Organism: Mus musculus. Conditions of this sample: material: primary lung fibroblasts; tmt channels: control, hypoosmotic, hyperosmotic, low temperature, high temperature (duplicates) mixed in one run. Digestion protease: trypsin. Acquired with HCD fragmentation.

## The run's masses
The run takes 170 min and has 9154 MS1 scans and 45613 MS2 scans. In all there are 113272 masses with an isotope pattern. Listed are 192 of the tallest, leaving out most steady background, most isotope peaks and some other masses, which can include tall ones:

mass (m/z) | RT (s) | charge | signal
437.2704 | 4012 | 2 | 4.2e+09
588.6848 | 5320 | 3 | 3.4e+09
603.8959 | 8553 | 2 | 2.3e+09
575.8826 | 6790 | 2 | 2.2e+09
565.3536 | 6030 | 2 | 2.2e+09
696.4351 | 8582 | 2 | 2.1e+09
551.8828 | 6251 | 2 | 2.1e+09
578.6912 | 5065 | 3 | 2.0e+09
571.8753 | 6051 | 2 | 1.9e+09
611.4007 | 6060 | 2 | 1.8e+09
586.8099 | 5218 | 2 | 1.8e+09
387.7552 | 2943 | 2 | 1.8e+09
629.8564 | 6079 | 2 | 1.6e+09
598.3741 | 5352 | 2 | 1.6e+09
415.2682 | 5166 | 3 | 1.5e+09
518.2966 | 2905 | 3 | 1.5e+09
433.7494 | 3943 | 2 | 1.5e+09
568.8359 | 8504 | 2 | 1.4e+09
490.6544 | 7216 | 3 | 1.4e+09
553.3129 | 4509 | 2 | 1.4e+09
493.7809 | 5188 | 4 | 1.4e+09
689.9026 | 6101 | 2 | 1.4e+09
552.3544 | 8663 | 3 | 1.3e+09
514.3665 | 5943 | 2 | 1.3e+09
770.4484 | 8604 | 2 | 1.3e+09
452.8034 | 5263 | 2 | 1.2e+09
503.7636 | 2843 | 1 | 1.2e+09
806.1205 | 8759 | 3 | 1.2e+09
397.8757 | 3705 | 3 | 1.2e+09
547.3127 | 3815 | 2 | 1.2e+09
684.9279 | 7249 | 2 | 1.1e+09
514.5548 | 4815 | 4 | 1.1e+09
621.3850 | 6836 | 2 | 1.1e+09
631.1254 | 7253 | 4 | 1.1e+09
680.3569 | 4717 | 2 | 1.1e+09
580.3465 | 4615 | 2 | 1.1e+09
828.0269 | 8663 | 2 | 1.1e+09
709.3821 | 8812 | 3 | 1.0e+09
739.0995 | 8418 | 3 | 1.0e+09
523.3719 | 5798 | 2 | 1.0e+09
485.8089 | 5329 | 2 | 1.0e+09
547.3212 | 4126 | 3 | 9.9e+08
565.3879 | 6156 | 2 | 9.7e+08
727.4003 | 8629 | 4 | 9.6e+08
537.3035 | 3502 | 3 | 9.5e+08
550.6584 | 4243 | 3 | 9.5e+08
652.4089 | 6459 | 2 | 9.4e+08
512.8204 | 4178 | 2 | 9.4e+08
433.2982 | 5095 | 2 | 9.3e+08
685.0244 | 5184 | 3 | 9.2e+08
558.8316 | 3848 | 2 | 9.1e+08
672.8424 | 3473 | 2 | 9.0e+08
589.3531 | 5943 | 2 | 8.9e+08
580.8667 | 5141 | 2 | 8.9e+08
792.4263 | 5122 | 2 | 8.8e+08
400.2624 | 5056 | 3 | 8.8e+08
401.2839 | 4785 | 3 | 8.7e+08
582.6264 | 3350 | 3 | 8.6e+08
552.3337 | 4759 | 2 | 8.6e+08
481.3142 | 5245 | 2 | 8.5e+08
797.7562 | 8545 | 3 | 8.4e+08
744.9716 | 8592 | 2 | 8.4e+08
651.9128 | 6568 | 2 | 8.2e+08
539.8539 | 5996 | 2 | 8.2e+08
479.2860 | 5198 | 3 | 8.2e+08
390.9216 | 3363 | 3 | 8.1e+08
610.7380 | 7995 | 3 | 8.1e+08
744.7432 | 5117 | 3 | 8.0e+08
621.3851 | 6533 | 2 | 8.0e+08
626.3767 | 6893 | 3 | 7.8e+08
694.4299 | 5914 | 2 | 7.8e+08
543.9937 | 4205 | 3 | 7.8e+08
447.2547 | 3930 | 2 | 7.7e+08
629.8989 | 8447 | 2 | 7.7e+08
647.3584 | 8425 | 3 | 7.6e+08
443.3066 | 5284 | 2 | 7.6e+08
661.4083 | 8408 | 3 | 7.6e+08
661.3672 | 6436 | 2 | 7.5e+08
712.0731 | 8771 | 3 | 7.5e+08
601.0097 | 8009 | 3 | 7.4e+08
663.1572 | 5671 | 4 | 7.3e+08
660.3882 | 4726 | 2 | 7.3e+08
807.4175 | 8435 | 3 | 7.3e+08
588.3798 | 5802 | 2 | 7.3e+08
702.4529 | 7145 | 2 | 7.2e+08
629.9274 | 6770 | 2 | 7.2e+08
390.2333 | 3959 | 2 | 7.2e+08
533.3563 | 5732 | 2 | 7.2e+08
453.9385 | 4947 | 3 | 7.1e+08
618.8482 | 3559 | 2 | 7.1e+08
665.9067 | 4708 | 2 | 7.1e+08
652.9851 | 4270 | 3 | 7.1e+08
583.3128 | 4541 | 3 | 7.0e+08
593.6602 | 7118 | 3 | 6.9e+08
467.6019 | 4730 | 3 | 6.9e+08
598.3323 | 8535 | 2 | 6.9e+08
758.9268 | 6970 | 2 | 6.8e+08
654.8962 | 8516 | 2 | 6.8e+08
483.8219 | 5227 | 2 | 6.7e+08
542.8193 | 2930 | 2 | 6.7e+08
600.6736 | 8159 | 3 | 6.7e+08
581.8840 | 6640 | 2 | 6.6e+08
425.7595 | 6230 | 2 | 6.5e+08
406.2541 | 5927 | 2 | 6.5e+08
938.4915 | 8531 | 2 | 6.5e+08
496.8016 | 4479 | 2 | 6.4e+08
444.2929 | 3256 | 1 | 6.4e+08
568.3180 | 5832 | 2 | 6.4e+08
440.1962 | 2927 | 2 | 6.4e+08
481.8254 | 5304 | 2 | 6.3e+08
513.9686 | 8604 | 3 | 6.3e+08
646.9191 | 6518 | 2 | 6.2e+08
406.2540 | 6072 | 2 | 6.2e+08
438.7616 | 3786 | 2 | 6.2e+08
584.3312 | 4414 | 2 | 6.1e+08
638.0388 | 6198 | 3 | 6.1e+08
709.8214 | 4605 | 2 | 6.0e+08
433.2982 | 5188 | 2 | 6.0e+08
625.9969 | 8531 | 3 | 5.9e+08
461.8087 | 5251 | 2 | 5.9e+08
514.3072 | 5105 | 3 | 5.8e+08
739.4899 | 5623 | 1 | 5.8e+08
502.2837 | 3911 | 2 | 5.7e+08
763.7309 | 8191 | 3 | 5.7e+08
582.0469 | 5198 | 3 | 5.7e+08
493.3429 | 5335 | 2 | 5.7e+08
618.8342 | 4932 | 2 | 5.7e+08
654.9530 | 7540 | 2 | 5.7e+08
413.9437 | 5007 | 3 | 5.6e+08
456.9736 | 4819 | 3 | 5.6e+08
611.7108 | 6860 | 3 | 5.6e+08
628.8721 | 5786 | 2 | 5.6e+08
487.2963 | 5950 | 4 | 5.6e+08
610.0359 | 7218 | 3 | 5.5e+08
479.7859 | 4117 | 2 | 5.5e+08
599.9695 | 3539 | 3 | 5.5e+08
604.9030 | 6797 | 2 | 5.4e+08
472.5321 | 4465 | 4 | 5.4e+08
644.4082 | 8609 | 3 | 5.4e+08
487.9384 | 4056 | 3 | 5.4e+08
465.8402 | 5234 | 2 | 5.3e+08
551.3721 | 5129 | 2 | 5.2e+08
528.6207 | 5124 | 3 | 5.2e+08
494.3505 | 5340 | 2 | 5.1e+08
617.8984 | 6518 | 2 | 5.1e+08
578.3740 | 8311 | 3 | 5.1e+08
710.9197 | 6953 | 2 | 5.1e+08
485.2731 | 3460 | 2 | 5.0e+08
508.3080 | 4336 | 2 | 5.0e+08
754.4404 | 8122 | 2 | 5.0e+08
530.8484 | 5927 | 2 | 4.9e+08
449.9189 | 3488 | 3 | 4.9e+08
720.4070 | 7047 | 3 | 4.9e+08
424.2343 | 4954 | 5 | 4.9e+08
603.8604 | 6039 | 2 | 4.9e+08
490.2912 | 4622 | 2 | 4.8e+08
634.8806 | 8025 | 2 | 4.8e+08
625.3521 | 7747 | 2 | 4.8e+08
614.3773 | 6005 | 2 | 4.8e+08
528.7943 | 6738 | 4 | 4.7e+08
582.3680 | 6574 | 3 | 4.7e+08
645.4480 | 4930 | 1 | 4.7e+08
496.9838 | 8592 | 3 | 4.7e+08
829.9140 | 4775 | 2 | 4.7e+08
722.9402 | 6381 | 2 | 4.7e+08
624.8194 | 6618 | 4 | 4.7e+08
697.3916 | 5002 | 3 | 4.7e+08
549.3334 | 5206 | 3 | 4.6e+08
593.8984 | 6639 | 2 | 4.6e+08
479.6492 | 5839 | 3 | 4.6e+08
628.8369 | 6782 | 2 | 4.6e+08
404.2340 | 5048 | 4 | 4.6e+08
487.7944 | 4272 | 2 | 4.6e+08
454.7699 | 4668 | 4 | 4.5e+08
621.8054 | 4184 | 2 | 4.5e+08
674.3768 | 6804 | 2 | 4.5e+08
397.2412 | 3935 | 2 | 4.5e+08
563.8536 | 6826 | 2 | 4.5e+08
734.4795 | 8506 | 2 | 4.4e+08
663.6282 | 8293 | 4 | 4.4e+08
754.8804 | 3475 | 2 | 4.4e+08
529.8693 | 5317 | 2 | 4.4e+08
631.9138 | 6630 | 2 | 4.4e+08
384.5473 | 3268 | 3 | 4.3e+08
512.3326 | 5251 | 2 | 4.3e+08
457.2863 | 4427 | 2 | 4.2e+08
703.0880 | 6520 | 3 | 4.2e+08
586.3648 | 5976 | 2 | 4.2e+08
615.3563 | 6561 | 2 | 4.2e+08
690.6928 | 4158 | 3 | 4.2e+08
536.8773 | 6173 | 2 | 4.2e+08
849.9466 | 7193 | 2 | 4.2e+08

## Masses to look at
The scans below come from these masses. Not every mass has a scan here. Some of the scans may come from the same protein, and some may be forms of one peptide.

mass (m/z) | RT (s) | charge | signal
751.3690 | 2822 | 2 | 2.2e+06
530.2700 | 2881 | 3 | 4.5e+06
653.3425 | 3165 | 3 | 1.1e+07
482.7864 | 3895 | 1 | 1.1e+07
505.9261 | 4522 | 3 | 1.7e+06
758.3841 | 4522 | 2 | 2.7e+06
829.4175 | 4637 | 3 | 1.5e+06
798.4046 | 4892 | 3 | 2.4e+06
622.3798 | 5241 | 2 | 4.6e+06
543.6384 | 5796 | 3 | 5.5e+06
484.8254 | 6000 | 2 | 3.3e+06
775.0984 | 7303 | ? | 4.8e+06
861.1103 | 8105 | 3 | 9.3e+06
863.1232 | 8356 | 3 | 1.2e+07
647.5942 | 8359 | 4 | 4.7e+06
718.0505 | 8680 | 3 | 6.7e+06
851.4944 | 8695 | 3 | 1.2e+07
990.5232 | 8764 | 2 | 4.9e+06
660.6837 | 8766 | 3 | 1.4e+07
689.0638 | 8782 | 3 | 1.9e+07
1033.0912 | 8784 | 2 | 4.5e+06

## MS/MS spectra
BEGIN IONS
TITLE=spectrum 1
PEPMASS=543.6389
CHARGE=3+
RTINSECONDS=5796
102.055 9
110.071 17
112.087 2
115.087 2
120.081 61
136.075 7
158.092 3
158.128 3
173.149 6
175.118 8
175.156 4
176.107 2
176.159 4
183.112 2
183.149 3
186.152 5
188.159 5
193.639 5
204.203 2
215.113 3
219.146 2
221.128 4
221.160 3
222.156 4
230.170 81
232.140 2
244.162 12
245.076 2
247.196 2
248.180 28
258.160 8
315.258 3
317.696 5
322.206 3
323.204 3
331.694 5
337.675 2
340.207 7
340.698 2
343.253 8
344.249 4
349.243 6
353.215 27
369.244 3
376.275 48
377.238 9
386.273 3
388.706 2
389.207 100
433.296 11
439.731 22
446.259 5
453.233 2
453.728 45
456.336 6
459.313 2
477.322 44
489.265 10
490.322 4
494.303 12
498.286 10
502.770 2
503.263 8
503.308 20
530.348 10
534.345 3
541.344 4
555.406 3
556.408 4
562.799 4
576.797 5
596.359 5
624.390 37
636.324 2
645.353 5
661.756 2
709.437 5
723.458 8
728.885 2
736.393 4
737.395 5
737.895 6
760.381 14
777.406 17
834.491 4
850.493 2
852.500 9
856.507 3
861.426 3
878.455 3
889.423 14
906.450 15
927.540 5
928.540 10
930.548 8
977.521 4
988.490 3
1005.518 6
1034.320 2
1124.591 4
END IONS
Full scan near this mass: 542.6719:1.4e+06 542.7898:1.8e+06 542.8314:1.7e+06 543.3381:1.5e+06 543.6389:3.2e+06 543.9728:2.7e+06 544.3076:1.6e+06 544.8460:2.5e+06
Proposed sequence: (+229.16)-REFDEVFTK(+229.16)
ID confidence: 99%
Also possible: none
Source protein: Coiled-coil domain-containing protein 117 (Ccdc117, Q6PB51)
Interpreted peaks:
| m/z | ion |
|---|---|
| 102.055 | imm(E) |
| 112.087 | imm(R-NH3) |
| 120.081 | imm(F) |
| 193.639 | b1++ |
| 230.170 | cleaved tag |
| 245.076 | int(DE) |
| 258.160 | b2++ |
| 331.694 | b3++ |
| 376.275 | y1 |
| 386.273 | b1 |
| 389.207 | b4++ |
| 453.728 | b5++ |
| 459.313 | y2-H2O |
| 477.322 | y2 |
| 498.286 | b2-NH3 |
| 503.263 | b6++ |
| 576.797 | b7++ |
| 624.390 | y3 |
| 645.353 | b3-NH3 |
| 723.458 | y4 |
| 760.381 | b4-NH3 |
| 777.406 | b4 |
| 834.491 | y5-H2O |
| 852.500 | y5 |
| 878.455 | a5 |
| 889.423 | b5-NH3 |
| 906.450 | b5 |
| 977.521 | a6 |
| 988.490 | b6-NH3 |
| 1005.518 | b6 |

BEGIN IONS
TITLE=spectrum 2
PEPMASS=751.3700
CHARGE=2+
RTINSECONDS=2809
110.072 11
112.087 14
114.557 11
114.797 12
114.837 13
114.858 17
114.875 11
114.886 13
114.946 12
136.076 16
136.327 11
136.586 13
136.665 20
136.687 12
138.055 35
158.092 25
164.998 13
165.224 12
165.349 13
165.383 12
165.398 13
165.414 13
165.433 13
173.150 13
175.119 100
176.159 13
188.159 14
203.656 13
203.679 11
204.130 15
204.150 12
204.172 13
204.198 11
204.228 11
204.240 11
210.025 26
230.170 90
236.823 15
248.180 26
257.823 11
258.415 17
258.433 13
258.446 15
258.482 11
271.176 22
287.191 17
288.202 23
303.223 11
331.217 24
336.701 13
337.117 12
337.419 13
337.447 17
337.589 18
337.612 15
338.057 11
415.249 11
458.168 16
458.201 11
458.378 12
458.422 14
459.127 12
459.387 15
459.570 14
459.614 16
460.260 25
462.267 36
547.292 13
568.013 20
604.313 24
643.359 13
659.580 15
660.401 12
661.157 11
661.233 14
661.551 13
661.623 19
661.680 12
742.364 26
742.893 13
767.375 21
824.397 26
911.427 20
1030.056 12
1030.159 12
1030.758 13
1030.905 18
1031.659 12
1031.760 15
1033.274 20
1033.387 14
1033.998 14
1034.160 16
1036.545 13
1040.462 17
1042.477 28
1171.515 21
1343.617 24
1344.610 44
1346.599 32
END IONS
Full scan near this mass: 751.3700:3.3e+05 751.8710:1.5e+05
Proposed sequence: (+229.16)-TESGYGSESSLR
ID confidence: 99%
Also possible: none
Source protein: Ceramide transfer protein (Cert1, Q9EQG9)
Interpreted peaks:
| m/z | ion |
|---|---|
| 112.087 | imm(R-NH3) |
| 136.076 | imm(Y) |
| 158.092 | y1-NH3 |
| 175.119 | y1 |
| 230.170 | cleaved tag |
| 271.176 | y2-NH3 |
| 288.202 | y2 |
| 303.223 | a1 |
| 331.217 | b1 |
| 460.260 | b2 |
| 462.267 | y4 |
| 547.292 | b3 |
| 604.313 | b4 |
| 742.364 | precursor-H2O++ |
| 767.375 | b5 |
| 824.397 | b6 |
| 911.427 | b7 |
| 1040.462 | b8 |
| 1042.477 | y10 |
| 1171.515 | y11 |

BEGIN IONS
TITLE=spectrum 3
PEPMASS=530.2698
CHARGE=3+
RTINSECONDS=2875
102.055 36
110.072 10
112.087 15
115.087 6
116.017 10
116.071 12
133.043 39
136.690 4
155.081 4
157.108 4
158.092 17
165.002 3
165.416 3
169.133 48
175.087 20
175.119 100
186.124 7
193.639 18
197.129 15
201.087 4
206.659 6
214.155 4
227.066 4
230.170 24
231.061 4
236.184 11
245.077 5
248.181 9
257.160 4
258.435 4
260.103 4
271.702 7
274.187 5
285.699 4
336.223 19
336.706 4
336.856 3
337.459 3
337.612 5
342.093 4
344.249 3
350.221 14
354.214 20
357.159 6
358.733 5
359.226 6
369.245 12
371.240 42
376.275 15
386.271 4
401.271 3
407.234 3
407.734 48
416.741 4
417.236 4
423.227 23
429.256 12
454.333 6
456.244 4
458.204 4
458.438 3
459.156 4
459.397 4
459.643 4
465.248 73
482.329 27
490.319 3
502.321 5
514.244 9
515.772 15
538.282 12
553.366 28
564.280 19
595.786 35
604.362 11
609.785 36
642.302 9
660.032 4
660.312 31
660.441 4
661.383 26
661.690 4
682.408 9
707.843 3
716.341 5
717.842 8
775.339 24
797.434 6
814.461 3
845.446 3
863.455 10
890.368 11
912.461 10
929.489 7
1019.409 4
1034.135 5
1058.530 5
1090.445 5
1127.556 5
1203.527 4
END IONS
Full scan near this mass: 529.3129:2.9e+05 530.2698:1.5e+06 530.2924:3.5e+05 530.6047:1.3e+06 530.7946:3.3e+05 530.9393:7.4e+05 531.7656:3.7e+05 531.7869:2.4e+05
Proposed sequence: (+229.16)-RLAEDDEC(+57.02)PVR
ID confidence: 99%
Also possible: none
Source protein: Coiled-coil domain-containing protein 117 (Ccdc117, Q6PB51)
Interpreted peaks:
| m/z | ion |
|---|---|
| 102.055 | imm(E) |
| 112.087 | imm(R-NH3) |
| 133.043 | imm(C(cam)) |
| 157.108 | y1-H2O |
| 158.092 | y1-NH3 |
| 169.133 | int(PV-CO) |
| 175.119 | y1 |
| 186.124 | y3++ |
| 193.639 | b1++ |
| 197.129 | int(PV) |
| 201.087 | int(AE) |
| 227.066 | int(ED-H2O) |
| 230.170 | cleaved tag |
| 231.061 | int(DD) |
| 245.077 | int(ED) |
| 257.160 | y2-NH3 |
| 274.187 | y2 |
| 285.699 | b3++ |
| 350.221 | b4++ |
| 354.214 | y3-NH3 |
| 357.159 | int(C(+57.02)PV) |
| 371.240 | y3 |
| 386.271 | b1 |
| 407.734 | b5++ |
| 456.244 | b6-H2O++ |
| 465.248 | b6++ |
| 482.329 | b2-NH3 |
| 514.244 | y4-NH3 |
| 553.366 | b3-NH3 |
| 609.785 | b8++ |
| 642.302 | y5-H2O |
| 660.312 | y5 |
| 682.408 | b4-NH3 |
| 707.843 | b10++ |
| 775.339 | y6 |
| 797.434 | b5-NH3 |
| 814.461 | b5 |
| 890.368 | y7 |
| 912.461 | b6-NH3 |
| 929.489 | b6 |
| 1019.409 | y8 |
| 1058.530 | b7 |
| 1090.445 | y9 |
| 1203.527 | y10 |

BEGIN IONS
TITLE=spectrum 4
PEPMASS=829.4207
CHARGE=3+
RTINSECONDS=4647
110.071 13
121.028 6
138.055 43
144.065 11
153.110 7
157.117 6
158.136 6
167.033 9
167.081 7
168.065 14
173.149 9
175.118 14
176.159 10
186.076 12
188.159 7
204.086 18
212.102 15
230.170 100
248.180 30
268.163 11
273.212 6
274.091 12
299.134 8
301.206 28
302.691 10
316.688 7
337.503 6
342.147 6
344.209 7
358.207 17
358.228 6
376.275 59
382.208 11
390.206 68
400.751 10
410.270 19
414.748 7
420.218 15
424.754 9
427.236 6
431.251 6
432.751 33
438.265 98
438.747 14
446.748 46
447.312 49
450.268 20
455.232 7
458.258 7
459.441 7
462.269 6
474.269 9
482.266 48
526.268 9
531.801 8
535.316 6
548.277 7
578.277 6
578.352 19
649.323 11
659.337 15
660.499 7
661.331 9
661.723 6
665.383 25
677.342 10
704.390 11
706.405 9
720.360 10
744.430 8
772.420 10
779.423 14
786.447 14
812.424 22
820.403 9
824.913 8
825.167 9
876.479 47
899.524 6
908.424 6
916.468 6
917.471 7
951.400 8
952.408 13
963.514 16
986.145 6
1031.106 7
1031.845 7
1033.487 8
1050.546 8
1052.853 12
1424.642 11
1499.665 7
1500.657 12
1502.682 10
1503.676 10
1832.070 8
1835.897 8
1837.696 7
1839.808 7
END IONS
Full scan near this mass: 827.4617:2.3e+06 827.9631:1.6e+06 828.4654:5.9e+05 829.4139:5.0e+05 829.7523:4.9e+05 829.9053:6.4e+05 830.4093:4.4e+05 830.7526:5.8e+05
Proposed sequence: (+229.16)-AHPPM(+15.99)IAVGSDDSSPNSMAK(+229.16)
ID confidence: 99%
Also possible: none
Source protein: Nucleoporin SEH1 (Seh1l, Q8R2U0)
Interpreted peaks:
| m/z | ion |
|---|---|
| 110.071 | imm(H) |
| 212.102 | int(PN) |
| 230.170 | cleaved tag |
| 268.163 | b3++ |
| 273.212 | a1 |
| 299.134 | int(SPN) |
| 301.206 | b1 |
| 316.688 | b4++ |
| 342.147 | int(PPM(+15.99)) |
| 376.275 | y1 |
| 390.206 | b5++ |
| 410.270 | a2 |
| 438.265 | b2 |
| 438.747 | y6++ |
| 446.748 | b6++ |
| 447.312 | y2 |
| 455.232 | int(PPM(+15.99)I) |
| 482.266 | b7++ |
| 526.268 | int(PPM(+15.99)IA) |
| 531.801 | b8++ |
| 535.316 | b3 |
| 578.352 | y3 |
| 665.383 | y4 |
| 779.423 | y5 |
| 876.479 | y6 |
| 899.524 | b7-CH4SO |
| 1050.546 | y8 |
| 1424.642 | y12 |

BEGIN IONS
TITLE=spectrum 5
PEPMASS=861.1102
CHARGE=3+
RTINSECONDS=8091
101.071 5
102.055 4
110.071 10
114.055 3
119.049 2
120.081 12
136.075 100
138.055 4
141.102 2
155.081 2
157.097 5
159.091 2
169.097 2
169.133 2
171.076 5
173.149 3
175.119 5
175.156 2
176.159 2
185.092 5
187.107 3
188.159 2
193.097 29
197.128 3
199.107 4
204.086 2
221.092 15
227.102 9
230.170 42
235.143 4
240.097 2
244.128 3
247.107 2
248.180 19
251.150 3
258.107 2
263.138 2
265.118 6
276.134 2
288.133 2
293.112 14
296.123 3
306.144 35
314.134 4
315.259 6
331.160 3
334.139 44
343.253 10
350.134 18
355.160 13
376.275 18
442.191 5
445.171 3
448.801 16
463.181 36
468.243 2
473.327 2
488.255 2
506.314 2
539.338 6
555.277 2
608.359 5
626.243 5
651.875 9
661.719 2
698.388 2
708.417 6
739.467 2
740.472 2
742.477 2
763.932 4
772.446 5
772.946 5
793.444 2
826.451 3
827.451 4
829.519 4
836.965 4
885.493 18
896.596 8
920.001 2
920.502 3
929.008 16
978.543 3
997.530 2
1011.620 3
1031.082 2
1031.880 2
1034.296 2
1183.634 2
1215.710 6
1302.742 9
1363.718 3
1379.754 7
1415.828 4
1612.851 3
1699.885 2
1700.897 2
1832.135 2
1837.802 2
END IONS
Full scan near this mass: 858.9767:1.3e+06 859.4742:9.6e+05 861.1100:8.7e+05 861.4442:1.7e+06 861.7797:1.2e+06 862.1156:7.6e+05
Proposed sequence: (+42.01)-AGYEYVSPEQLSGFDK(+229.16)YK(+229.16)
ID confidence: 99%
Also possible: none
Source protein: Ethanolaminephosphotransferase 1 (Selenoi, Q80TA1)
Interpreted peaks:
| m/z | ion |
|---|---|
| 101.071 | imm(Q) |
| 102.055 | imm(E) |
| 114.055 | b1 |
| 120.081 | imm(F) |
| 136.075 | imm(Y) |
| 157.097 | int(SP-CO) |
| 169.097 | int(VS-H2O) |
| 171.076 | b2 |
| 185.092 | int(SP) |
| 187.107 | int(VS) |
| 193.097 | int(GY-CO) |
| 199.107 | int(PE-CO) |
| 221.092 | int(GY) |
| 227.102 | int(PE) |
| 230.170 | cleaved tag |
| 235.143 | int(YV-CO) |
| 240.097 | int(EQ-H2O) |
| 258.107 | int(EQ) |
| 263.138 | int(YV) |
| 265.118 | int(YE-CO) |
| 293.112 | int(YE) |
| 296.123 | int(SPE-H2O) |
| 306.144 | a3 |
| 314.134 | int(SPE) |
| 334.139 | b3 |
| 350.134 | int(GYE) |
| 355.160 | int(PEQ) |
| 376.275 | y1 |
| 442.191 | int(SPEQ) |
| 445.171 | b4-H2O |
| 448.801 | y3++ |
| 463.181 | b4 |
| 468.243 | int(PEQL) |
| 506.314 | y4++ |
| 539.338 | y2 |
| 555.277 | int(PEQLS) |
| 608.359 | y6++ |
| 626.243 | b5 |
| 651.875 | y7++ |
| 708.417 | y8++ |
| 763.932 | y9-NH3++ |
| 772.446 | y9++ |
| 772.946 | y9++ M+1 |
| 836.965 | y10++ |
| 885.493 | y11++ |
| 896.596 | y3 |
| 920.001 | y12-H2O++ |
| 920.502 | y12-NH3++ |
| 929.008 | y12++ |
| 978.543 | y13++ |
| 1011.620 | y4 |
| 1215.710 | y6 |
| 1302.742 | y7 |
| 1415.828 | y8 |

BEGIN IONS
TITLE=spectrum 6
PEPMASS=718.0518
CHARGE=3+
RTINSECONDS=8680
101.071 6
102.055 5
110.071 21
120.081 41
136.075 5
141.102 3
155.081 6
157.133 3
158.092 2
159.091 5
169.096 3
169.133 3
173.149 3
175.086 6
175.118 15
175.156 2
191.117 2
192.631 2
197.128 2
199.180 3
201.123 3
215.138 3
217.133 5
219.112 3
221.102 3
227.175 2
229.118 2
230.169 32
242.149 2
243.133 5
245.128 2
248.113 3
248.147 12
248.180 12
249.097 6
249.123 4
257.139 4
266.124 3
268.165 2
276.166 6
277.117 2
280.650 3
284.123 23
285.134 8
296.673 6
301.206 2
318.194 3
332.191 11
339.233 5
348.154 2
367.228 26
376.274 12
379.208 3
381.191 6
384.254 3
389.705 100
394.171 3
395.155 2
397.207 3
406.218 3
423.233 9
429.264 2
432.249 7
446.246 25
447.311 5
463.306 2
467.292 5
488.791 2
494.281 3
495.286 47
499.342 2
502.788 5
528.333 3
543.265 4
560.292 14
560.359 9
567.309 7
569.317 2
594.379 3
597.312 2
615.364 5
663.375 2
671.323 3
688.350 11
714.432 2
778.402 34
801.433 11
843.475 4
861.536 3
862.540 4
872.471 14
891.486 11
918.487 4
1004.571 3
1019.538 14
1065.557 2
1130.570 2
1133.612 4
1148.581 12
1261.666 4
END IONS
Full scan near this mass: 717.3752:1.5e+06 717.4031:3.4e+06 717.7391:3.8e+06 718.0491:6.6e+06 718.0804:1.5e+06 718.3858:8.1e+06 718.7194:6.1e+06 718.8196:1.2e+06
Proposed sequence: (+229.16)-HQPADLLEFALQHFTR
ID confidence: 99%
Also possible: none
Source protein: cAMP-dependent protein kinase type II-beta regulatory subunit (Prkar2b, P31324)
Interpreted peaks:
| m/z | ion |
|---|---|
| 101.071 | imm(Q) |
| 102.055 | imm(E) |
| 110.071 | imm(H) |
| 120.081 | imm(F) |
| 141.102 | int(PA-CO) |
| 158.092 | y1-NH3 |
| 169.096 | int(PA) |
| 175.118 | y1 |
| 191.117 | int(FA-CO) |
| 199.180 | int(LL-CO) |
| 201.123 | int(DL-CO) |
| 215.138 | int(LE-CO) |
| 219.112 | int(FA) |
| 227.175 | int(LL) |
| 229.118 | int(DL) |
| 230.169 | cleaved tag |
| 242.149 | int(LQ) |
| 243.133 | int(LE) |
| 248.147 | b2++ |
| 249.123 | int(FT) |
| 257.139 | int(HF-CO) |
| 266.124 | int(QH) |
| 276.166 | y2 |
| 277.117 | int(EF) |
| 280.650 | y4++ |
| 284.123 | int(PAD) |
| 285.134 | int(HF) |
| 296.673 | b3++ |
| 332.191 | b4++ |
| 339.233 | a1 |
| 348.154 | int(EFA) |
| 367.228 | b1 |
| 379.208 | int(LQH) |
| 381.191 | b5-NH3++ |
| 389.705 | b5++ |
| 397.207 | int(PADL) |
| 423.233 | y3 |
| 446.246 | b6++ |
| 467.292 | a2 |
| 495.286 | b2 |
| 502.788 | b7++ |
| 543.265 | y4-NH3 |
| 560.292 | y4 |
| 567.309 | b8++ |
| 663.375 | b4 |
| 671.323 | y5-NH3 |
| 688.350 | y5 |
| 778.402 | b5 |
| 801.433 | y6 |
| 872.471 | y7 |
| 891.486 | b6 |
| 1004.571 | b7 |
| 1019.538 | y8 |
| 1130.570 | y9-H2O |
| 1133.612 | b8 |
| 1148.581 | y9 |
| 1261.666 | y10 |

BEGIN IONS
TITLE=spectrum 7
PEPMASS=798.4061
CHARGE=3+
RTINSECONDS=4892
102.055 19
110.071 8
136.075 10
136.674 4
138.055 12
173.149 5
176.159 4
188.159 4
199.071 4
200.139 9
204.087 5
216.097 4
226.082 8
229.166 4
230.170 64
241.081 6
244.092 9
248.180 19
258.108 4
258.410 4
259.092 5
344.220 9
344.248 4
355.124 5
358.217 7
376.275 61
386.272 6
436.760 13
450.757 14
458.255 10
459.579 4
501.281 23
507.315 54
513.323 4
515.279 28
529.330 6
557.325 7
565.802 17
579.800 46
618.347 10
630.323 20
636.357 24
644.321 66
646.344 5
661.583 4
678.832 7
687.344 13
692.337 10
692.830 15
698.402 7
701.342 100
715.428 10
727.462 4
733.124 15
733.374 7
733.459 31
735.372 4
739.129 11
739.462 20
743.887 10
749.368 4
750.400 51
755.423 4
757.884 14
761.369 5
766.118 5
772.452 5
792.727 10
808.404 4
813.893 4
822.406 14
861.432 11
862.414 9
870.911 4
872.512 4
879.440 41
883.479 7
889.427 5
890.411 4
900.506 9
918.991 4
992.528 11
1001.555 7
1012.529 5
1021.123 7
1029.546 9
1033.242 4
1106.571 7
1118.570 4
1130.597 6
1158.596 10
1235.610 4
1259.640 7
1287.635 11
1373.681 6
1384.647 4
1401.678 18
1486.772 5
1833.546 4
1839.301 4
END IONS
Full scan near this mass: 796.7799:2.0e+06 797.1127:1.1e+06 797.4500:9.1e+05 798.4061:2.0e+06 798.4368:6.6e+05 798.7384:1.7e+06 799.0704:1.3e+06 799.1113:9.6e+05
Proposed sequence: (+229.16)-RLSEGQEEENLENEMK(+229.16)
ID confidence: 99%
Also possible: none
Source protein: Rab GTPase-binding effector protein 1 (Rabep1, O35551)
Interpreted peaks:
| m/z | ion |
|---|---|
| 102.055 | imm(E) |
| 216.097 | int(EN-CO) |
| 226.082 | int(EN-H2O) |
| 230.170 | cleaved tag |
| 241.081 | int(EE-H2O) |
| 244.092 | int(EN) |
| 258.108 | int(QE) |
| 259.092 | int(EE) |
| 358.217 | b4++ |
| 376.275 | y1 |
| 386.272 | b1 |
| 450.757 | b6++ |
| 507.315 | y2 |
| 515.279 | b7++ |
| 579.800 | b8++ |
| 618.347 | y3-H2O |
| 636.357 | y3 |
| 644.321 | b9++ |
| 692.337 | b10-H2O++ |
| 692.830 | b10-NH3++ |
| 698.402 | b4-NH3 |
| 701.342 | b10++ |
| 715.428 | b4 |
| 733.374 | y4-NH3 |
| 749.368 | b11-NH3++ |
| 750.400 | y4 |
| 755.423 | b5-NH3 |
| 757.884 | b11++ |
| 772.452 | b5 |
| 792.727 | precursor-NH3+++ |
| 813.893 | b12-NH3++ |
| 822.406 | b12++ |
| 861.432 | y5-H2O |
| 862.414 | y5-NH3 |
| 870.911 | b13-NH3++ |
| 872.512 | a6 |
| 879.440 | y5 |
| 883.479 | b6-NH3 |
| 900.506 | b6 |
| 992.528 | y6 |
| 1001.555 | a7 |
| 1012.529 | b7-NH3 |
| 1029.546 | b7 |
| 1106.571 | y7 |
| 1130.597 | a8 |
| 1158.596 | b8 |
| 1235.610 | y8 |
| 1259.640 | a9 |
| 1287.635 | b9 |
| 1373.681 | a10 |
| 1384.647 | b10-NH3 |
| 1401.678 | b10 |

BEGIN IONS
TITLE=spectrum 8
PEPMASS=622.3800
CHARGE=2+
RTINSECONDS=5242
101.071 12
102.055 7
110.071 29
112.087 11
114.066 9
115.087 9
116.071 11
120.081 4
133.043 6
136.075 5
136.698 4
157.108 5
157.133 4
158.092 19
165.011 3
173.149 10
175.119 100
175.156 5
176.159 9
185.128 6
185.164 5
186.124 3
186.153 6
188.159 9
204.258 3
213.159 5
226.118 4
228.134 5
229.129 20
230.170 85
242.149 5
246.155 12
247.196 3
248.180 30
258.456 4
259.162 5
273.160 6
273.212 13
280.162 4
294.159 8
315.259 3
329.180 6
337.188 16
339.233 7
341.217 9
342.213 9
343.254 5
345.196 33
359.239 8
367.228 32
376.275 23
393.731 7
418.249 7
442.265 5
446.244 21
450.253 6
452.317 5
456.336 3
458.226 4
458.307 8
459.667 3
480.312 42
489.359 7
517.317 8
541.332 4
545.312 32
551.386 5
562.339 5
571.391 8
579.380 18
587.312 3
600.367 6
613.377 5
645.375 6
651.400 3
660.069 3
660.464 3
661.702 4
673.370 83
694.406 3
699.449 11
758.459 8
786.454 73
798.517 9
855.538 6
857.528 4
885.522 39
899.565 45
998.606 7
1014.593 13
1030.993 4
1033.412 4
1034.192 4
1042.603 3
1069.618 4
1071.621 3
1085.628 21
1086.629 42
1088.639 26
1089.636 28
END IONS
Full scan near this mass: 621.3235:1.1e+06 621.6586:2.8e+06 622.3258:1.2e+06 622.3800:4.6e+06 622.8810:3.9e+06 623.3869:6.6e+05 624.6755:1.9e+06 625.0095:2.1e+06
Proposed sequence: (+229.16)-DTVQLVIAR
ID confidence: 99%
Also possible: none
Source protein: Multiple PDZ domain protein (Mpdz, Q8VBX6)
Interpreted peaks:
| m/z | ion |
|---|---|
| 101.071 | imm(Q) |
| 112.087 | imm(R-NH3) |
| 157.108 | y1-H2O |
| 157.133 | int(IA-CO) |
| 158.092 | y1-NH3 |
| 175.119 | y1 |
| 185.128 | int(IA) |
| 185.164 | int(LV-CO) |
| 213.159 | int(LV) |
| 228.134 | int(VQ) |
| 229.129 | y2-NH3 |
| 230.170 | cleaved tag |
| 242.149 | int(QL) |
| 246.155 | y2 |
| 329.180 | int(TVQ) |
| 341.217 | int(VQL) |
| 342.213 | y3-NH3 |
| 345.196 | b1 |
| 359.239 | y3 |
| 418.249 | a2 |
| 442.265 | int(TVQL) |
| 446.244 | b2 |
| 458.307 | y4 |
| 517.317 | a3 |
| 545.312 | b3 |
| 571.391 | y5 |
| 613.377 | precursor-H2O++ |
| 645.375 | a4 |
| 673.370 | b4 |
| 699.449 | y6 |
| 758.459 | a5 |
| 786.454 | b5 |
| 798.517 | y7 |
| 857.528 | a6 |
| 885.522 | b6 |
| 899.565 | y8 |
| 998.606 | b7 |

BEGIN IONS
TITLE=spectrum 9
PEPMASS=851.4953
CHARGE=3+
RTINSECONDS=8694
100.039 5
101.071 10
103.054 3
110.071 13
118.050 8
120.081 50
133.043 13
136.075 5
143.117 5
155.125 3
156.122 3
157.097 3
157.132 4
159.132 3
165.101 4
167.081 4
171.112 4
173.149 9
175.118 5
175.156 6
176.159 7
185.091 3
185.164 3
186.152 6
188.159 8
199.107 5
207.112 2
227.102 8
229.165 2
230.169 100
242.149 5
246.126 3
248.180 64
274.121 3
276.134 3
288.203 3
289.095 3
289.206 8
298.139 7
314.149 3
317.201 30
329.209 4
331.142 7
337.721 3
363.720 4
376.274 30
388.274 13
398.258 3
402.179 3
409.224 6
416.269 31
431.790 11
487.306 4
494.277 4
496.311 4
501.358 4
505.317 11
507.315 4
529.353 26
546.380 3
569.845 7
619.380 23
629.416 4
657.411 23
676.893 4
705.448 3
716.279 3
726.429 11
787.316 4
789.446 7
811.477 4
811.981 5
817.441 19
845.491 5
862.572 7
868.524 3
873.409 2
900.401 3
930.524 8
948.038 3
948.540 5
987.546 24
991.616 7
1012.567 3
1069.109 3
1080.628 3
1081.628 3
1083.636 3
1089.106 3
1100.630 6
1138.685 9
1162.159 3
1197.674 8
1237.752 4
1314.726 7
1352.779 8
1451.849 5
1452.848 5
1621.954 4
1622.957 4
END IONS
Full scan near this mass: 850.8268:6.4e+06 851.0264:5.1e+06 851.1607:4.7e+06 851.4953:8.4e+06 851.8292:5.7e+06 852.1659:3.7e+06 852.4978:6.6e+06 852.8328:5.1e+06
Proposed sequence: (+229.16)-SVLQC(+57.02)LGIVDVFEK(+229.16)EK(+229.16) picked at isotope +1
ID confidence: 99%
Also possible: none
Source protein: R86 (Serpinb9b, Q9DAV6)
Interpreted peaks:
| m/z | ion |
|---|---|
| 101.071 | imm(Q) |
| 120.081 | imm(F) |
| 133.043 | imm(C(cam)) |
| 143.117 | int(LG-CO) |
| 171.112 | int(LG) |
| 230.169 | cleaved tag |
| 242.149 | int(LQ) |
| 246.126 | int(C(+57.02)L-CO) |
| 274.121 | int(C(+57.02)L) |
| 289.095 | int(QC(+57.02)) |
| 289.206 | a1 |
| 317.201 | b1 |
| 331.142 | int(C(+57.02)LG) |
| 376.274 | y1 |
| 388.274 | a2 |
| 398.258 | b2-H2O |
| 402.179 | int(LQC(+57.02)) |
| 416.269 | b2 |
| 431.790 | y3++ |
| 487.306 | y2-H2O |
| 496.311 | y4++ |
| 501.358 | a3 |
| 505.317 | y2 |
| 529.353 | b3 |
| 569.845 | y5++ |
| 619.380 | y6++ |
| 629.416 | a4 |
| 657.411 | b4 |
| 676.893 | y7++ |
| 726.429 | y8++ |
| 789.446 | a5 |
| 811.477 | y10++ |
| 811.981 | y10++ M+1 |
| 817.441 | b5 |
| 845.491 | precursor-NH3+++ |
| 862.572 | y3 |
| 930.524 | b6 |
| 948.038 | y12++ |
| 948.540 | y12++ M+1 |
| 987.546 | b7 |
| 991.616 | y4 |
| 1100.630 | b8 |
| 1138.685 | y5 |
| 1237.752 | y6 |
| 1314.726 | b10 |
| 1352.779 | y7 |
| 1451.849 | y8 |
| 1452.848 | y8 M+1 |
| 1621.954 | y10 |
| 1622.957 | y10 M+1 |

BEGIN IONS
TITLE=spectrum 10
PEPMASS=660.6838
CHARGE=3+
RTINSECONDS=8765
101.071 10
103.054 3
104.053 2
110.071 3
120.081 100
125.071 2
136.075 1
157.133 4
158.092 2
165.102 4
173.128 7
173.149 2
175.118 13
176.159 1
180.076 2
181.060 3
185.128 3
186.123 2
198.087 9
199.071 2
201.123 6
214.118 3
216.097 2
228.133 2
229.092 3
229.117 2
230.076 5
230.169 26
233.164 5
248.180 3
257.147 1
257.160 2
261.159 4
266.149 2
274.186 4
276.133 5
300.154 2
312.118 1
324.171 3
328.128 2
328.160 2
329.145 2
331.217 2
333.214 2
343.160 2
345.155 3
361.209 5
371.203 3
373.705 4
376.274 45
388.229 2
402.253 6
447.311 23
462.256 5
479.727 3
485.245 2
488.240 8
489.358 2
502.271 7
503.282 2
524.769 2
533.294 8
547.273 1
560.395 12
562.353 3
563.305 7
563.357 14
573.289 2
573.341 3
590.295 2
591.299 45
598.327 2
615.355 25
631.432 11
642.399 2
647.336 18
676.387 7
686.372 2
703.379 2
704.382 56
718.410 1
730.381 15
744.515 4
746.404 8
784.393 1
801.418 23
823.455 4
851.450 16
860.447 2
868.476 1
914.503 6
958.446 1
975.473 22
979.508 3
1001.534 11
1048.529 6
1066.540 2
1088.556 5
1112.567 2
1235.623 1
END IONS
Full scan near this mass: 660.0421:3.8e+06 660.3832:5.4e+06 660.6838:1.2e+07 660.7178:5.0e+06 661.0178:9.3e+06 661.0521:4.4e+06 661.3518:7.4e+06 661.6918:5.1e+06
Proposed sequence: (+229.16)-MTELFQSLADLNNVR
ID confidence: 99%
Also possible: none
Source protein: Utrophin (Utrn, E9Q6R7)
Interpreted peaks:
| m/z | ion |
|---|---|
| 101.071 | imm(Q) |
| 104.053 | imm(M) |
| 120.081 | imm(F) |
| 157.133 | int(LA-CO) |
| 158.092 | y1-NH3 |
| 173.128 | int(SL-CO) |
| 175.118 | y1 |
| 185.128 | int(LA) |
| 186.123 | int(NV-CO) |
| 198.087 | int(QS-H2O) |
| 201.123 | int(SL) |
| 214.118 | int(NV) |
| 216.097 | int(QS) |
| 228.133 | int(LN) |
| 229.092 | int(NN) |
| 229.117 | int(DL) |
| 230.169 | cleaved tag |
| 233.164 | int(LF-CO) |
| 257.160 | y2-NH3 |
| 261.159 | int(LF) |
| 274.186 | y2 |
| 276.133 | int(FQ) |
| 300.154 | int(LAD) |
| 328.160 | int(NNV) |
| 333.214 | a1 |
| 343.160 | int(DLN) |
| 361.209 | b1 |
| 371.203 | y3-NH3 |
| 388.229 | y3 |
| 462.256 | b2 |
| 485.245 | y4-NH3 |
| 502.271 | y4 |
| 563.305 | a3 |
| 573.289 | b3-H2O |
| 591.299 | b3 |
| 598.327 | y5-NH3 |
| 615.355 | y5 |
| 676.387 | a4 |
| 686.372 | b4-H2O |
| 704.382 | b4 |
| 730.381 | y6 |
| 784.393 | y7-NH3 |
| 801.418 | y7 |
| 823.455 | a5 |
| 851.450 | b5 |
| 914.503 | y8 |
| 979.508 | b6 |
| 1001.534 | y9 |
| 1048.529 | b7-H2O |
| 1066.540 | b7 |
| 1112.567 | y10-NH3 |
Apparently also in the isolation window: (+229.16)-TAMNVNDLFLAIAK(+229.16)/3 at m/z 660.38, with y1 376.274, b2 402.253, y2 447.311, b3 533.294, y3 560.395, y4 631.432, b4 647.336, y5 744.515, b5 746.404, b6 860.447, b7 975.473, b8 1088.556, b9 1235.623

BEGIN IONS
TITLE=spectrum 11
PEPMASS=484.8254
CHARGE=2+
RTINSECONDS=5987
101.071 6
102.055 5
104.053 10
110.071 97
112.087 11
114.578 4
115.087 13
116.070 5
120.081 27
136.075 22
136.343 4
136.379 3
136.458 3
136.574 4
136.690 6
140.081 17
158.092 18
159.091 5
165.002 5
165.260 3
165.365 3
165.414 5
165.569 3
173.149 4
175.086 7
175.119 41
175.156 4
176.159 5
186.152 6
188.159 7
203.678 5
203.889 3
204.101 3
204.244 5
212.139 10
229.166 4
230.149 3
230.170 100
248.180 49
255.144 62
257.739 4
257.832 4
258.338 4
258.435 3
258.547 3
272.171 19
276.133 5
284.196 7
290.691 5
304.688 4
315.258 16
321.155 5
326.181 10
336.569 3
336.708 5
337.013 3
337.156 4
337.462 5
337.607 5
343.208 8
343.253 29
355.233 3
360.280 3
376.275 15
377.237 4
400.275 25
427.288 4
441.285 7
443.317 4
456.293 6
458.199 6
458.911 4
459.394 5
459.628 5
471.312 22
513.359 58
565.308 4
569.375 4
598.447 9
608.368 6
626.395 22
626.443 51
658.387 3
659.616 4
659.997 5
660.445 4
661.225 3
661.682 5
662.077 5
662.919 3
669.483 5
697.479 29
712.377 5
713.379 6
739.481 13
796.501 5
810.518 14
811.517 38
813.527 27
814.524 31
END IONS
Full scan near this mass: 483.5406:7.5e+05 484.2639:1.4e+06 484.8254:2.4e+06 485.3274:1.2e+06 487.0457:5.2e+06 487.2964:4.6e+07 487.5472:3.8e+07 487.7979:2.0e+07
Proposed sequence: (+229.16)-LGLLAPR
ID confidence: 99%
Also possible: none
Source protein: GAS2-like protein 1 (Gas2l1, Q8JZP9)
Interpreted peaks:
| m/z | ion |
|---|---|
| 112.087 | imm(R-NH3) |
| 158.092 | y1-NH3 |
| 175.119 | y1 |
| 230.170 | cleaved tag |
| 255.144 | y2-NH3 |
| 272.171 | y2 |
| 284.196 | int(GLL) |
| 315.258 | a1 |
| 326.181 | y3-NH3 |
| 343.208 | y3 |
| 343.253 | b1 |
| 355.233 | int(GLLA) |
| 400.275 | b2 |
| 456.293 | y4 |
| 513.359 | b3 |
| 569.375 | y5 |
| 598.447 | a4 |
| 626.395 | y6 |
| 626.443 | b4 |
| 669.483 | a5 |
| 697.479 | b5 |

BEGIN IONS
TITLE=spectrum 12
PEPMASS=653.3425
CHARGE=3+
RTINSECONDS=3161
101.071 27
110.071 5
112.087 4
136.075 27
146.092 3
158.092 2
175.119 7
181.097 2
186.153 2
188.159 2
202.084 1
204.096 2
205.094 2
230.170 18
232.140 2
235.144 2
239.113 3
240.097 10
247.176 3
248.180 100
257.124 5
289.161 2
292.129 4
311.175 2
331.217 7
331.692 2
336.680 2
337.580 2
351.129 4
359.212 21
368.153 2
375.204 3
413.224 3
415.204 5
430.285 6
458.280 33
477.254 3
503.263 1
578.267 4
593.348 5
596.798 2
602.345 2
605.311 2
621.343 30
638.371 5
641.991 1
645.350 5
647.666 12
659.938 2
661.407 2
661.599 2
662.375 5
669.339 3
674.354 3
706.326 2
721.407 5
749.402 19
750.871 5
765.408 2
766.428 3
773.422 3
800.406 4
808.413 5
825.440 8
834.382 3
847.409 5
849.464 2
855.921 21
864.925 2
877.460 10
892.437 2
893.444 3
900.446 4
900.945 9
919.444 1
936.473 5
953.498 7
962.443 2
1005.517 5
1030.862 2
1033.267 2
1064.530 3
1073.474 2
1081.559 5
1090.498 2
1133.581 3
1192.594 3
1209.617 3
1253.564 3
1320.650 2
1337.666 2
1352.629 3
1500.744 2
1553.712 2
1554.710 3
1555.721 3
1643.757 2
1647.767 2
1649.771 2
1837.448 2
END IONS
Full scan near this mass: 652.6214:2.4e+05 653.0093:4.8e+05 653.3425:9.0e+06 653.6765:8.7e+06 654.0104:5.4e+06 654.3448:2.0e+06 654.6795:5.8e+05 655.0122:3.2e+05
Proposed sequence: none found

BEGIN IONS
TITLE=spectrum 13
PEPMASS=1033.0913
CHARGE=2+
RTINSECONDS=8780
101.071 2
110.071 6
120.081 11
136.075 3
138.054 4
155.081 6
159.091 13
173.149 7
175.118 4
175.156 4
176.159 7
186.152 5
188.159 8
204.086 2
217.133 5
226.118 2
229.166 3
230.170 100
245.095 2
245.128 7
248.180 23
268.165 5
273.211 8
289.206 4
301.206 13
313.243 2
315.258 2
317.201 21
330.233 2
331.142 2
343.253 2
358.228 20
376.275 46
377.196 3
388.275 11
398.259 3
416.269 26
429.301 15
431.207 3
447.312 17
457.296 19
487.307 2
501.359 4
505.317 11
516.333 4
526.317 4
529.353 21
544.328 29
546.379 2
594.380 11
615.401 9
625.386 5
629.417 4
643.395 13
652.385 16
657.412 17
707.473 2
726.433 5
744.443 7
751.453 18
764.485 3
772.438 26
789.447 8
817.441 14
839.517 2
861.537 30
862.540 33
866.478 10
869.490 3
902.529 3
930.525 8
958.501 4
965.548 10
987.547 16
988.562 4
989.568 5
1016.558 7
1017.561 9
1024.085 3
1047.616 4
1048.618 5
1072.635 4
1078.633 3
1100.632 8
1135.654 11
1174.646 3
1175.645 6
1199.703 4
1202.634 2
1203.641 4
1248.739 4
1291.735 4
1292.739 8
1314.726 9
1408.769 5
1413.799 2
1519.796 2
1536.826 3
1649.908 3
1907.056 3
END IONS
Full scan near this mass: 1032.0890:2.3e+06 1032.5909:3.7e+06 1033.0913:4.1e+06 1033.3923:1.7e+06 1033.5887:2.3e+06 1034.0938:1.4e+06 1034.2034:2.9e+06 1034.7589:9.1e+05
Proposed sequence: (+229.16)-SVLQC(+57.02)LGIVDVFEK(+229.16)
ID confidence: 99%
Also possible: none
Source protein: R86 (Serpinb9b, Q9DAV6)
Interpreted peaks:
| m/z | ion |
|---|---|
| 101.071 | imm(Q) |
| 120.081 | imm(F) |
| 230.170 | cleaved tag |
| 289.206 | a1 |
| 317.201 | b1 |
| 331.142 | int(C(+57.02)LG) |
| 376.275 | y1 |
| 388.275 | a2 |
| 398.259 | b2-H2O |
| 416.269 | b2 |
| 487.307 | y2-H2O |
| 501.359 | a3 |
| 505.317 | y2 |
| 529.353 | b3 |
| 629.417 | a4 |
| 652.385 | y3 |
| 657.412 | b4 |
| 751.453 | y4 |
| 789.447 | a5 |
| 817.441 | b5 |
| 866.478 | y5 |
| 902.529 | a6 |
| 930.525 | b6 |
| 965.548 | y6 |
| 987.547 | b7 |
| 1024.085 | precursor-H2O++ |
| 1072.635 | a8 |
| 1078.633 | y7 |
| 1100.632 | b8 |
| 1135.654 | y8 |
| 1199.703 | b9 |
| 1248.739 | y9 |
| 1314.726 | b10 |
| 1408.769 | y10 |
| 1413.799 | b11 |
| 1519.796 | y11-NH3 |
| 1536.826 | y11 |
| 1649.908 | y12 |

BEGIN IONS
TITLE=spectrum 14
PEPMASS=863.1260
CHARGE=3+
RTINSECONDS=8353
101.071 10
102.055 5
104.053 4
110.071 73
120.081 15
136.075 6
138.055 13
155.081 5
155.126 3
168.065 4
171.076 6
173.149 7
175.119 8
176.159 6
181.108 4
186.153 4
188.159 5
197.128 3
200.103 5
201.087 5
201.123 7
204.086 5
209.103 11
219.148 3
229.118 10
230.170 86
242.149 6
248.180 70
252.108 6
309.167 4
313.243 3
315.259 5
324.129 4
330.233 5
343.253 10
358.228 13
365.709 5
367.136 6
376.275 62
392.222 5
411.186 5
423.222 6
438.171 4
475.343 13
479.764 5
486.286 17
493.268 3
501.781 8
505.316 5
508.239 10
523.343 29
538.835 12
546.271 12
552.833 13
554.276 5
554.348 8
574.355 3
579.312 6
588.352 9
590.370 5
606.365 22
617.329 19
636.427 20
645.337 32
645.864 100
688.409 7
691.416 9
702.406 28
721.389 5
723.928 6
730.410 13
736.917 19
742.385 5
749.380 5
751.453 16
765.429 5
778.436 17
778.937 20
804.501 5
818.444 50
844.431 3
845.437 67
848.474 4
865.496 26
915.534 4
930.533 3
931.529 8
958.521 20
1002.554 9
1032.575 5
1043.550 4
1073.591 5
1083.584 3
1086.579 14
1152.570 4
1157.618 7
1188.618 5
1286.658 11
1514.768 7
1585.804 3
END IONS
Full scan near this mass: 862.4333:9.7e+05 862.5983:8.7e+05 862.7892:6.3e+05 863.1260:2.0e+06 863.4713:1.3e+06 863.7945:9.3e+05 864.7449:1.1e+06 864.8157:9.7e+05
Proposed sequence: (+229.16)-QQMLDIQAEIDAHNDIFK(+229.16)
ID confidence: 99%
Also possible: none
Source protein: Utrophin (Utrn, E9Q6R7)
Interpreted peaks:
| m/z | ion |
|---|---|
| 101.071 | imm(Q) |
| 102.055 | imm(E) |
| 104.053 | imm(M) |
| 110.071 | imm(H) |
| 120.081 | imm(F) |
| 230.170 | cleaved tag |
| 324.129 | int(DAH) |
| 330.233 | a1 |
| 358.228 | b1 |
| 367.136 | int(HND) |
| 376.275 | y1 |
| 438.171 | int(DAHN) |
| 486.286 | b2 |
| 493.268 | y6-NH3++ |
| 501.781 | y6++ |
| 523.343 | y2 |
| 617.329 | b3 |
| 636.427 | y3 |
| 730.410 | b4 |
| 742.385 | y11-H2O++ |
| 751.453 | y4 |
| 845.437 | b5 |
| 848.474 | y5-NH3 |
| 865.496 | y5 |
| 958.521 | b6 |
| 1002.554 | y6 |
| 1073.591 | y7 |
| 1086.579 | b7 |
| 1157.618 | b8 |
| 1188.618 | y8 |
| 1286.658 | b9 |
| 1514.768 | b11 |
| 1585.804 | b12 |

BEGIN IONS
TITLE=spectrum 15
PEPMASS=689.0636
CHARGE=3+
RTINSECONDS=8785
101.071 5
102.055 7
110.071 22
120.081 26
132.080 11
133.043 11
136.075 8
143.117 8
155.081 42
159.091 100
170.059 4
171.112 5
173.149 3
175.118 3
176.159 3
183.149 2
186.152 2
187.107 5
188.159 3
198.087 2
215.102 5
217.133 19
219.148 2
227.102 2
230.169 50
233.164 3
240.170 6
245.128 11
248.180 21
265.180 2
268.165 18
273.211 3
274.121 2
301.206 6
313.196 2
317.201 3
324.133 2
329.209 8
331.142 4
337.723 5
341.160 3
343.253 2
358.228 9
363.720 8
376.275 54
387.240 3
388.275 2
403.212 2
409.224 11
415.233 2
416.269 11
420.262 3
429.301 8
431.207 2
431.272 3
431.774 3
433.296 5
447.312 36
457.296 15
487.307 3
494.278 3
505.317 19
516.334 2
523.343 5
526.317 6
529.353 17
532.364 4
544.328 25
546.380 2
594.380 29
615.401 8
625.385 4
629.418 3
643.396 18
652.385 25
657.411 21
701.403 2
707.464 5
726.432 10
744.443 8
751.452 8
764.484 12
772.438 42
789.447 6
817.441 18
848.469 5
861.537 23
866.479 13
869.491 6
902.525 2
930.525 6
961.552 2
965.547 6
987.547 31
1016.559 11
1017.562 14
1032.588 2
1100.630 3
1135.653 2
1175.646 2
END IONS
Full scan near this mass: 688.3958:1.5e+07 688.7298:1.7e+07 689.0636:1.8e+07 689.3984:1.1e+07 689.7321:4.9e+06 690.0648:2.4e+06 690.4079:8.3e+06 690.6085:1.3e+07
The same neutral mass as scan 13, in a different charge state and at about the same time. The peaks in common include scan 13's b8, y1, y2, y3, y4, y5, y6 and y8.
Proposed sequence: (+229.16)-SVLQC(+57.02)LGIVDVFEK(+229.16)
ID confidence: 99%
Also possible: none
Source protein: R86 (Serpinb9b, Q9DAV6)
Interpreted peaks:
| m/z | ion |
|---|---|
| 101.071 | imm(Q) |
| 102.055 | imm(E) |
| 120.081 | imm(F) |
| 133.043 | imm(C(cam)) |
| 230.169 | cleaved tag |
| 317.201 | b1 |
| 331.142 | int(C(+57.02)LG) |
| 376.275 | y1 |
| 388.275 | a2 |
| 416.269 | b2 |
| 487.307 | y2-H2O |
| 505.317 | y2 |
| 529.353 | b3 |
| 629.418 | a4 |
| 652.385 | y3 |
| 657.411 | b4 |
| 751.452 | y4 |
| 789.447 | a5 |
| 817.441 | b5 |
| 848.469 | y5-H2O |
| 866.479 | y5 |
| 902.525 | a6 |
| 930.525 | b6 |
| 965.547 | y6 |
| 987.547 | b7 |
| 1100.630 | b8 |
| 1135.653 | y8 |

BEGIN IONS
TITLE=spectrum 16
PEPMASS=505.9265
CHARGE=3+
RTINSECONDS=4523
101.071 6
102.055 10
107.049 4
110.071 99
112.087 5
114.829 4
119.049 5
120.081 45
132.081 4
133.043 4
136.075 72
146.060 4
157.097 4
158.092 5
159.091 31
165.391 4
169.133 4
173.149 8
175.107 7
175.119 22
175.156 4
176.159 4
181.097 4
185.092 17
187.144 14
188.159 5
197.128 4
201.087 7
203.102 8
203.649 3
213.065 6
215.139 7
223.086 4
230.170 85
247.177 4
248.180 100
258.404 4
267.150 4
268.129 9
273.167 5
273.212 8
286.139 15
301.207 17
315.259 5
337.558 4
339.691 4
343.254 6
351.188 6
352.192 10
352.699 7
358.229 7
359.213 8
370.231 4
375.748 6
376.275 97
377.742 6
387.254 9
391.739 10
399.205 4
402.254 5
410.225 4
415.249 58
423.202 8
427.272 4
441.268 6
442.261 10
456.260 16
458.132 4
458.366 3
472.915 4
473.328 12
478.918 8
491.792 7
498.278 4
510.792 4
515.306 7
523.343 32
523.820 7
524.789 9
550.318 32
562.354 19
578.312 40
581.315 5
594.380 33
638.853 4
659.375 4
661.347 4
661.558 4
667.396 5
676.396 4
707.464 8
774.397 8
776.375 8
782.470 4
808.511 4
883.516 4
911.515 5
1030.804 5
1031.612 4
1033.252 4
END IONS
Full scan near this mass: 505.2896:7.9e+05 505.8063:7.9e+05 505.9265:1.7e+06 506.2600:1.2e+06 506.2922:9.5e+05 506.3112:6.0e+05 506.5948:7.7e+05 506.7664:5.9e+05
Proposed sequence: (+229.16)-ANYM(+15.99)DNWK(+229.16)
ID confidence: 99%
Also possible: none
Source protein: Nucleoporin SEH1 (Seh1l, Q8R2U0)
Interpreted peaks:
| m/z | ion |
|---|---|
| 136.075 | imm(Y) |
| 159.091 | imm(W) |
| 230.170 | cleaved tag |
| 273.167 | y2-NH3++ |
| 273.212 | a1 |
| 301.207 | b1 |
| 376.275 | y1 |
| 387.254 | a2 |
| 415.249 | b2 |
| 550.318 | a3 |
| 562.354 | y2 |
| 578.312 | b3 |
| 659.375 | y3-NH3 |
| 661.347 | b4-CH4SO |
| 676.396 | y3 |
| 774.397 | y4-NH3 |
| 776.375 | b5-CH4SO |

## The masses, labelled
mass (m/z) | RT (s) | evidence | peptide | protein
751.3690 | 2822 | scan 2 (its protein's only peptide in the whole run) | (+229.16)-TESGYGSESSLR | Cert1 (rests on one peptide)
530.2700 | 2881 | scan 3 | (+229.16)-RLAEDDEC(+57.02)PVR | Ccdc117
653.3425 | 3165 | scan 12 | unlabelled | -
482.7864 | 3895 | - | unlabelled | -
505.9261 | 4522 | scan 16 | (+229.16)-ANYM(+15.99)DNWK(+229.16) | Seh1l
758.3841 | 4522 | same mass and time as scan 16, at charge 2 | (+229.16)-ANYM(+15.99)DNWK(+229.16) | Seh1l
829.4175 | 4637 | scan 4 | (+229.16)-AHPPM(+15.99)IAVGSDDSSPNSMAK(+229.16) | Seh1l
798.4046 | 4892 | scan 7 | (+229.16)-RLSEGQEEENLENEMK(+229.16) | Rabep1
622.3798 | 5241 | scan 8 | (+229.16)-DTVQLVIAR | Mpdz
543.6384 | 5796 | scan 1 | (+229.16)-REFDEVFTK(+229.16) | Ccdc117
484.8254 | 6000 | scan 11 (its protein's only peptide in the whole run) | (+229.16)-LGLLAPR | Gas2l1 (rests on one peptide)
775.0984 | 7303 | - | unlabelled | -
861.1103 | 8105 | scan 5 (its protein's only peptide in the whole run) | (+42.01)-AGYEYVSPEQLSGFDK(+229.16)YK(+229.16) | Selenoi (rests on one peptide)
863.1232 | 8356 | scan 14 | (+229.16)-QQMLDIQAEIDAHNDIFK(+229.16) | Utrn
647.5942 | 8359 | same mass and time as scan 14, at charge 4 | (+229.16)-QQMLDIQAEIDAHNDIFK(+229.16) | Utrn
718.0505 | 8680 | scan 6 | (+229.16)-HQPADLLEFALQHFTR | Prkar2b
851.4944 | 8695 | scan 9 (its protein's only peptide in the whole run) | (+229.16)-SVLQC(+57.02)LGIVDVFEK(+229.16)EK(+229.16) picked at isotope +1 | Serpinb9b (rests on one peptide)
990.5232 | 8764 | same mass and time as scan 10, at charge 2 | (+229.16)-MTELFQSLADLNNVR | Utrn
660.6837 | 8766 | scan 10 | (+229.16)-MTELFQSLADLNNVR | Utrn
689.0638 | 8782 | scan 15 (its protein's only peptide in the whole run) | (+229.16)-SVLQC(+57.02)LGIVDVFEK(+229.16) | Serpinb9b (rests on one peptide)
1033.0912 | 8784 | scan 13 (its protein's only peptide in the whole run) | (+229.16)-SVLQC(+57.02)LGIVDVFEK(+229.16) | Serpinb9b (rests on one peptide)

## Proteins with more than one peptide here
- Scans 1 and 3: 2 peptides of Coiled-coil domain-containing protein 117 (Ccdc117, Q6PB51). These scans cover residues 72-82 and 185-193 of its 277 residues.
- Scans 4 and 16: 2 peptides of Nucleoporin SEH1 (Seh1l, Q8R2U0). These scans cover residues 177-196 and 307-314 of its 360 residues.
- Scans 9, 13 and 15: 2 peptides of R86 (Serpinb9b, Q9DAV6). These scans cover residues 282-297 of its 377 residues.
- Scans 10 and 14: 2 peptides of Utrophin (Utrn, E9Q6R7). These scans cover residues 2488-2505 and 2843-2857 of its 3430 residues.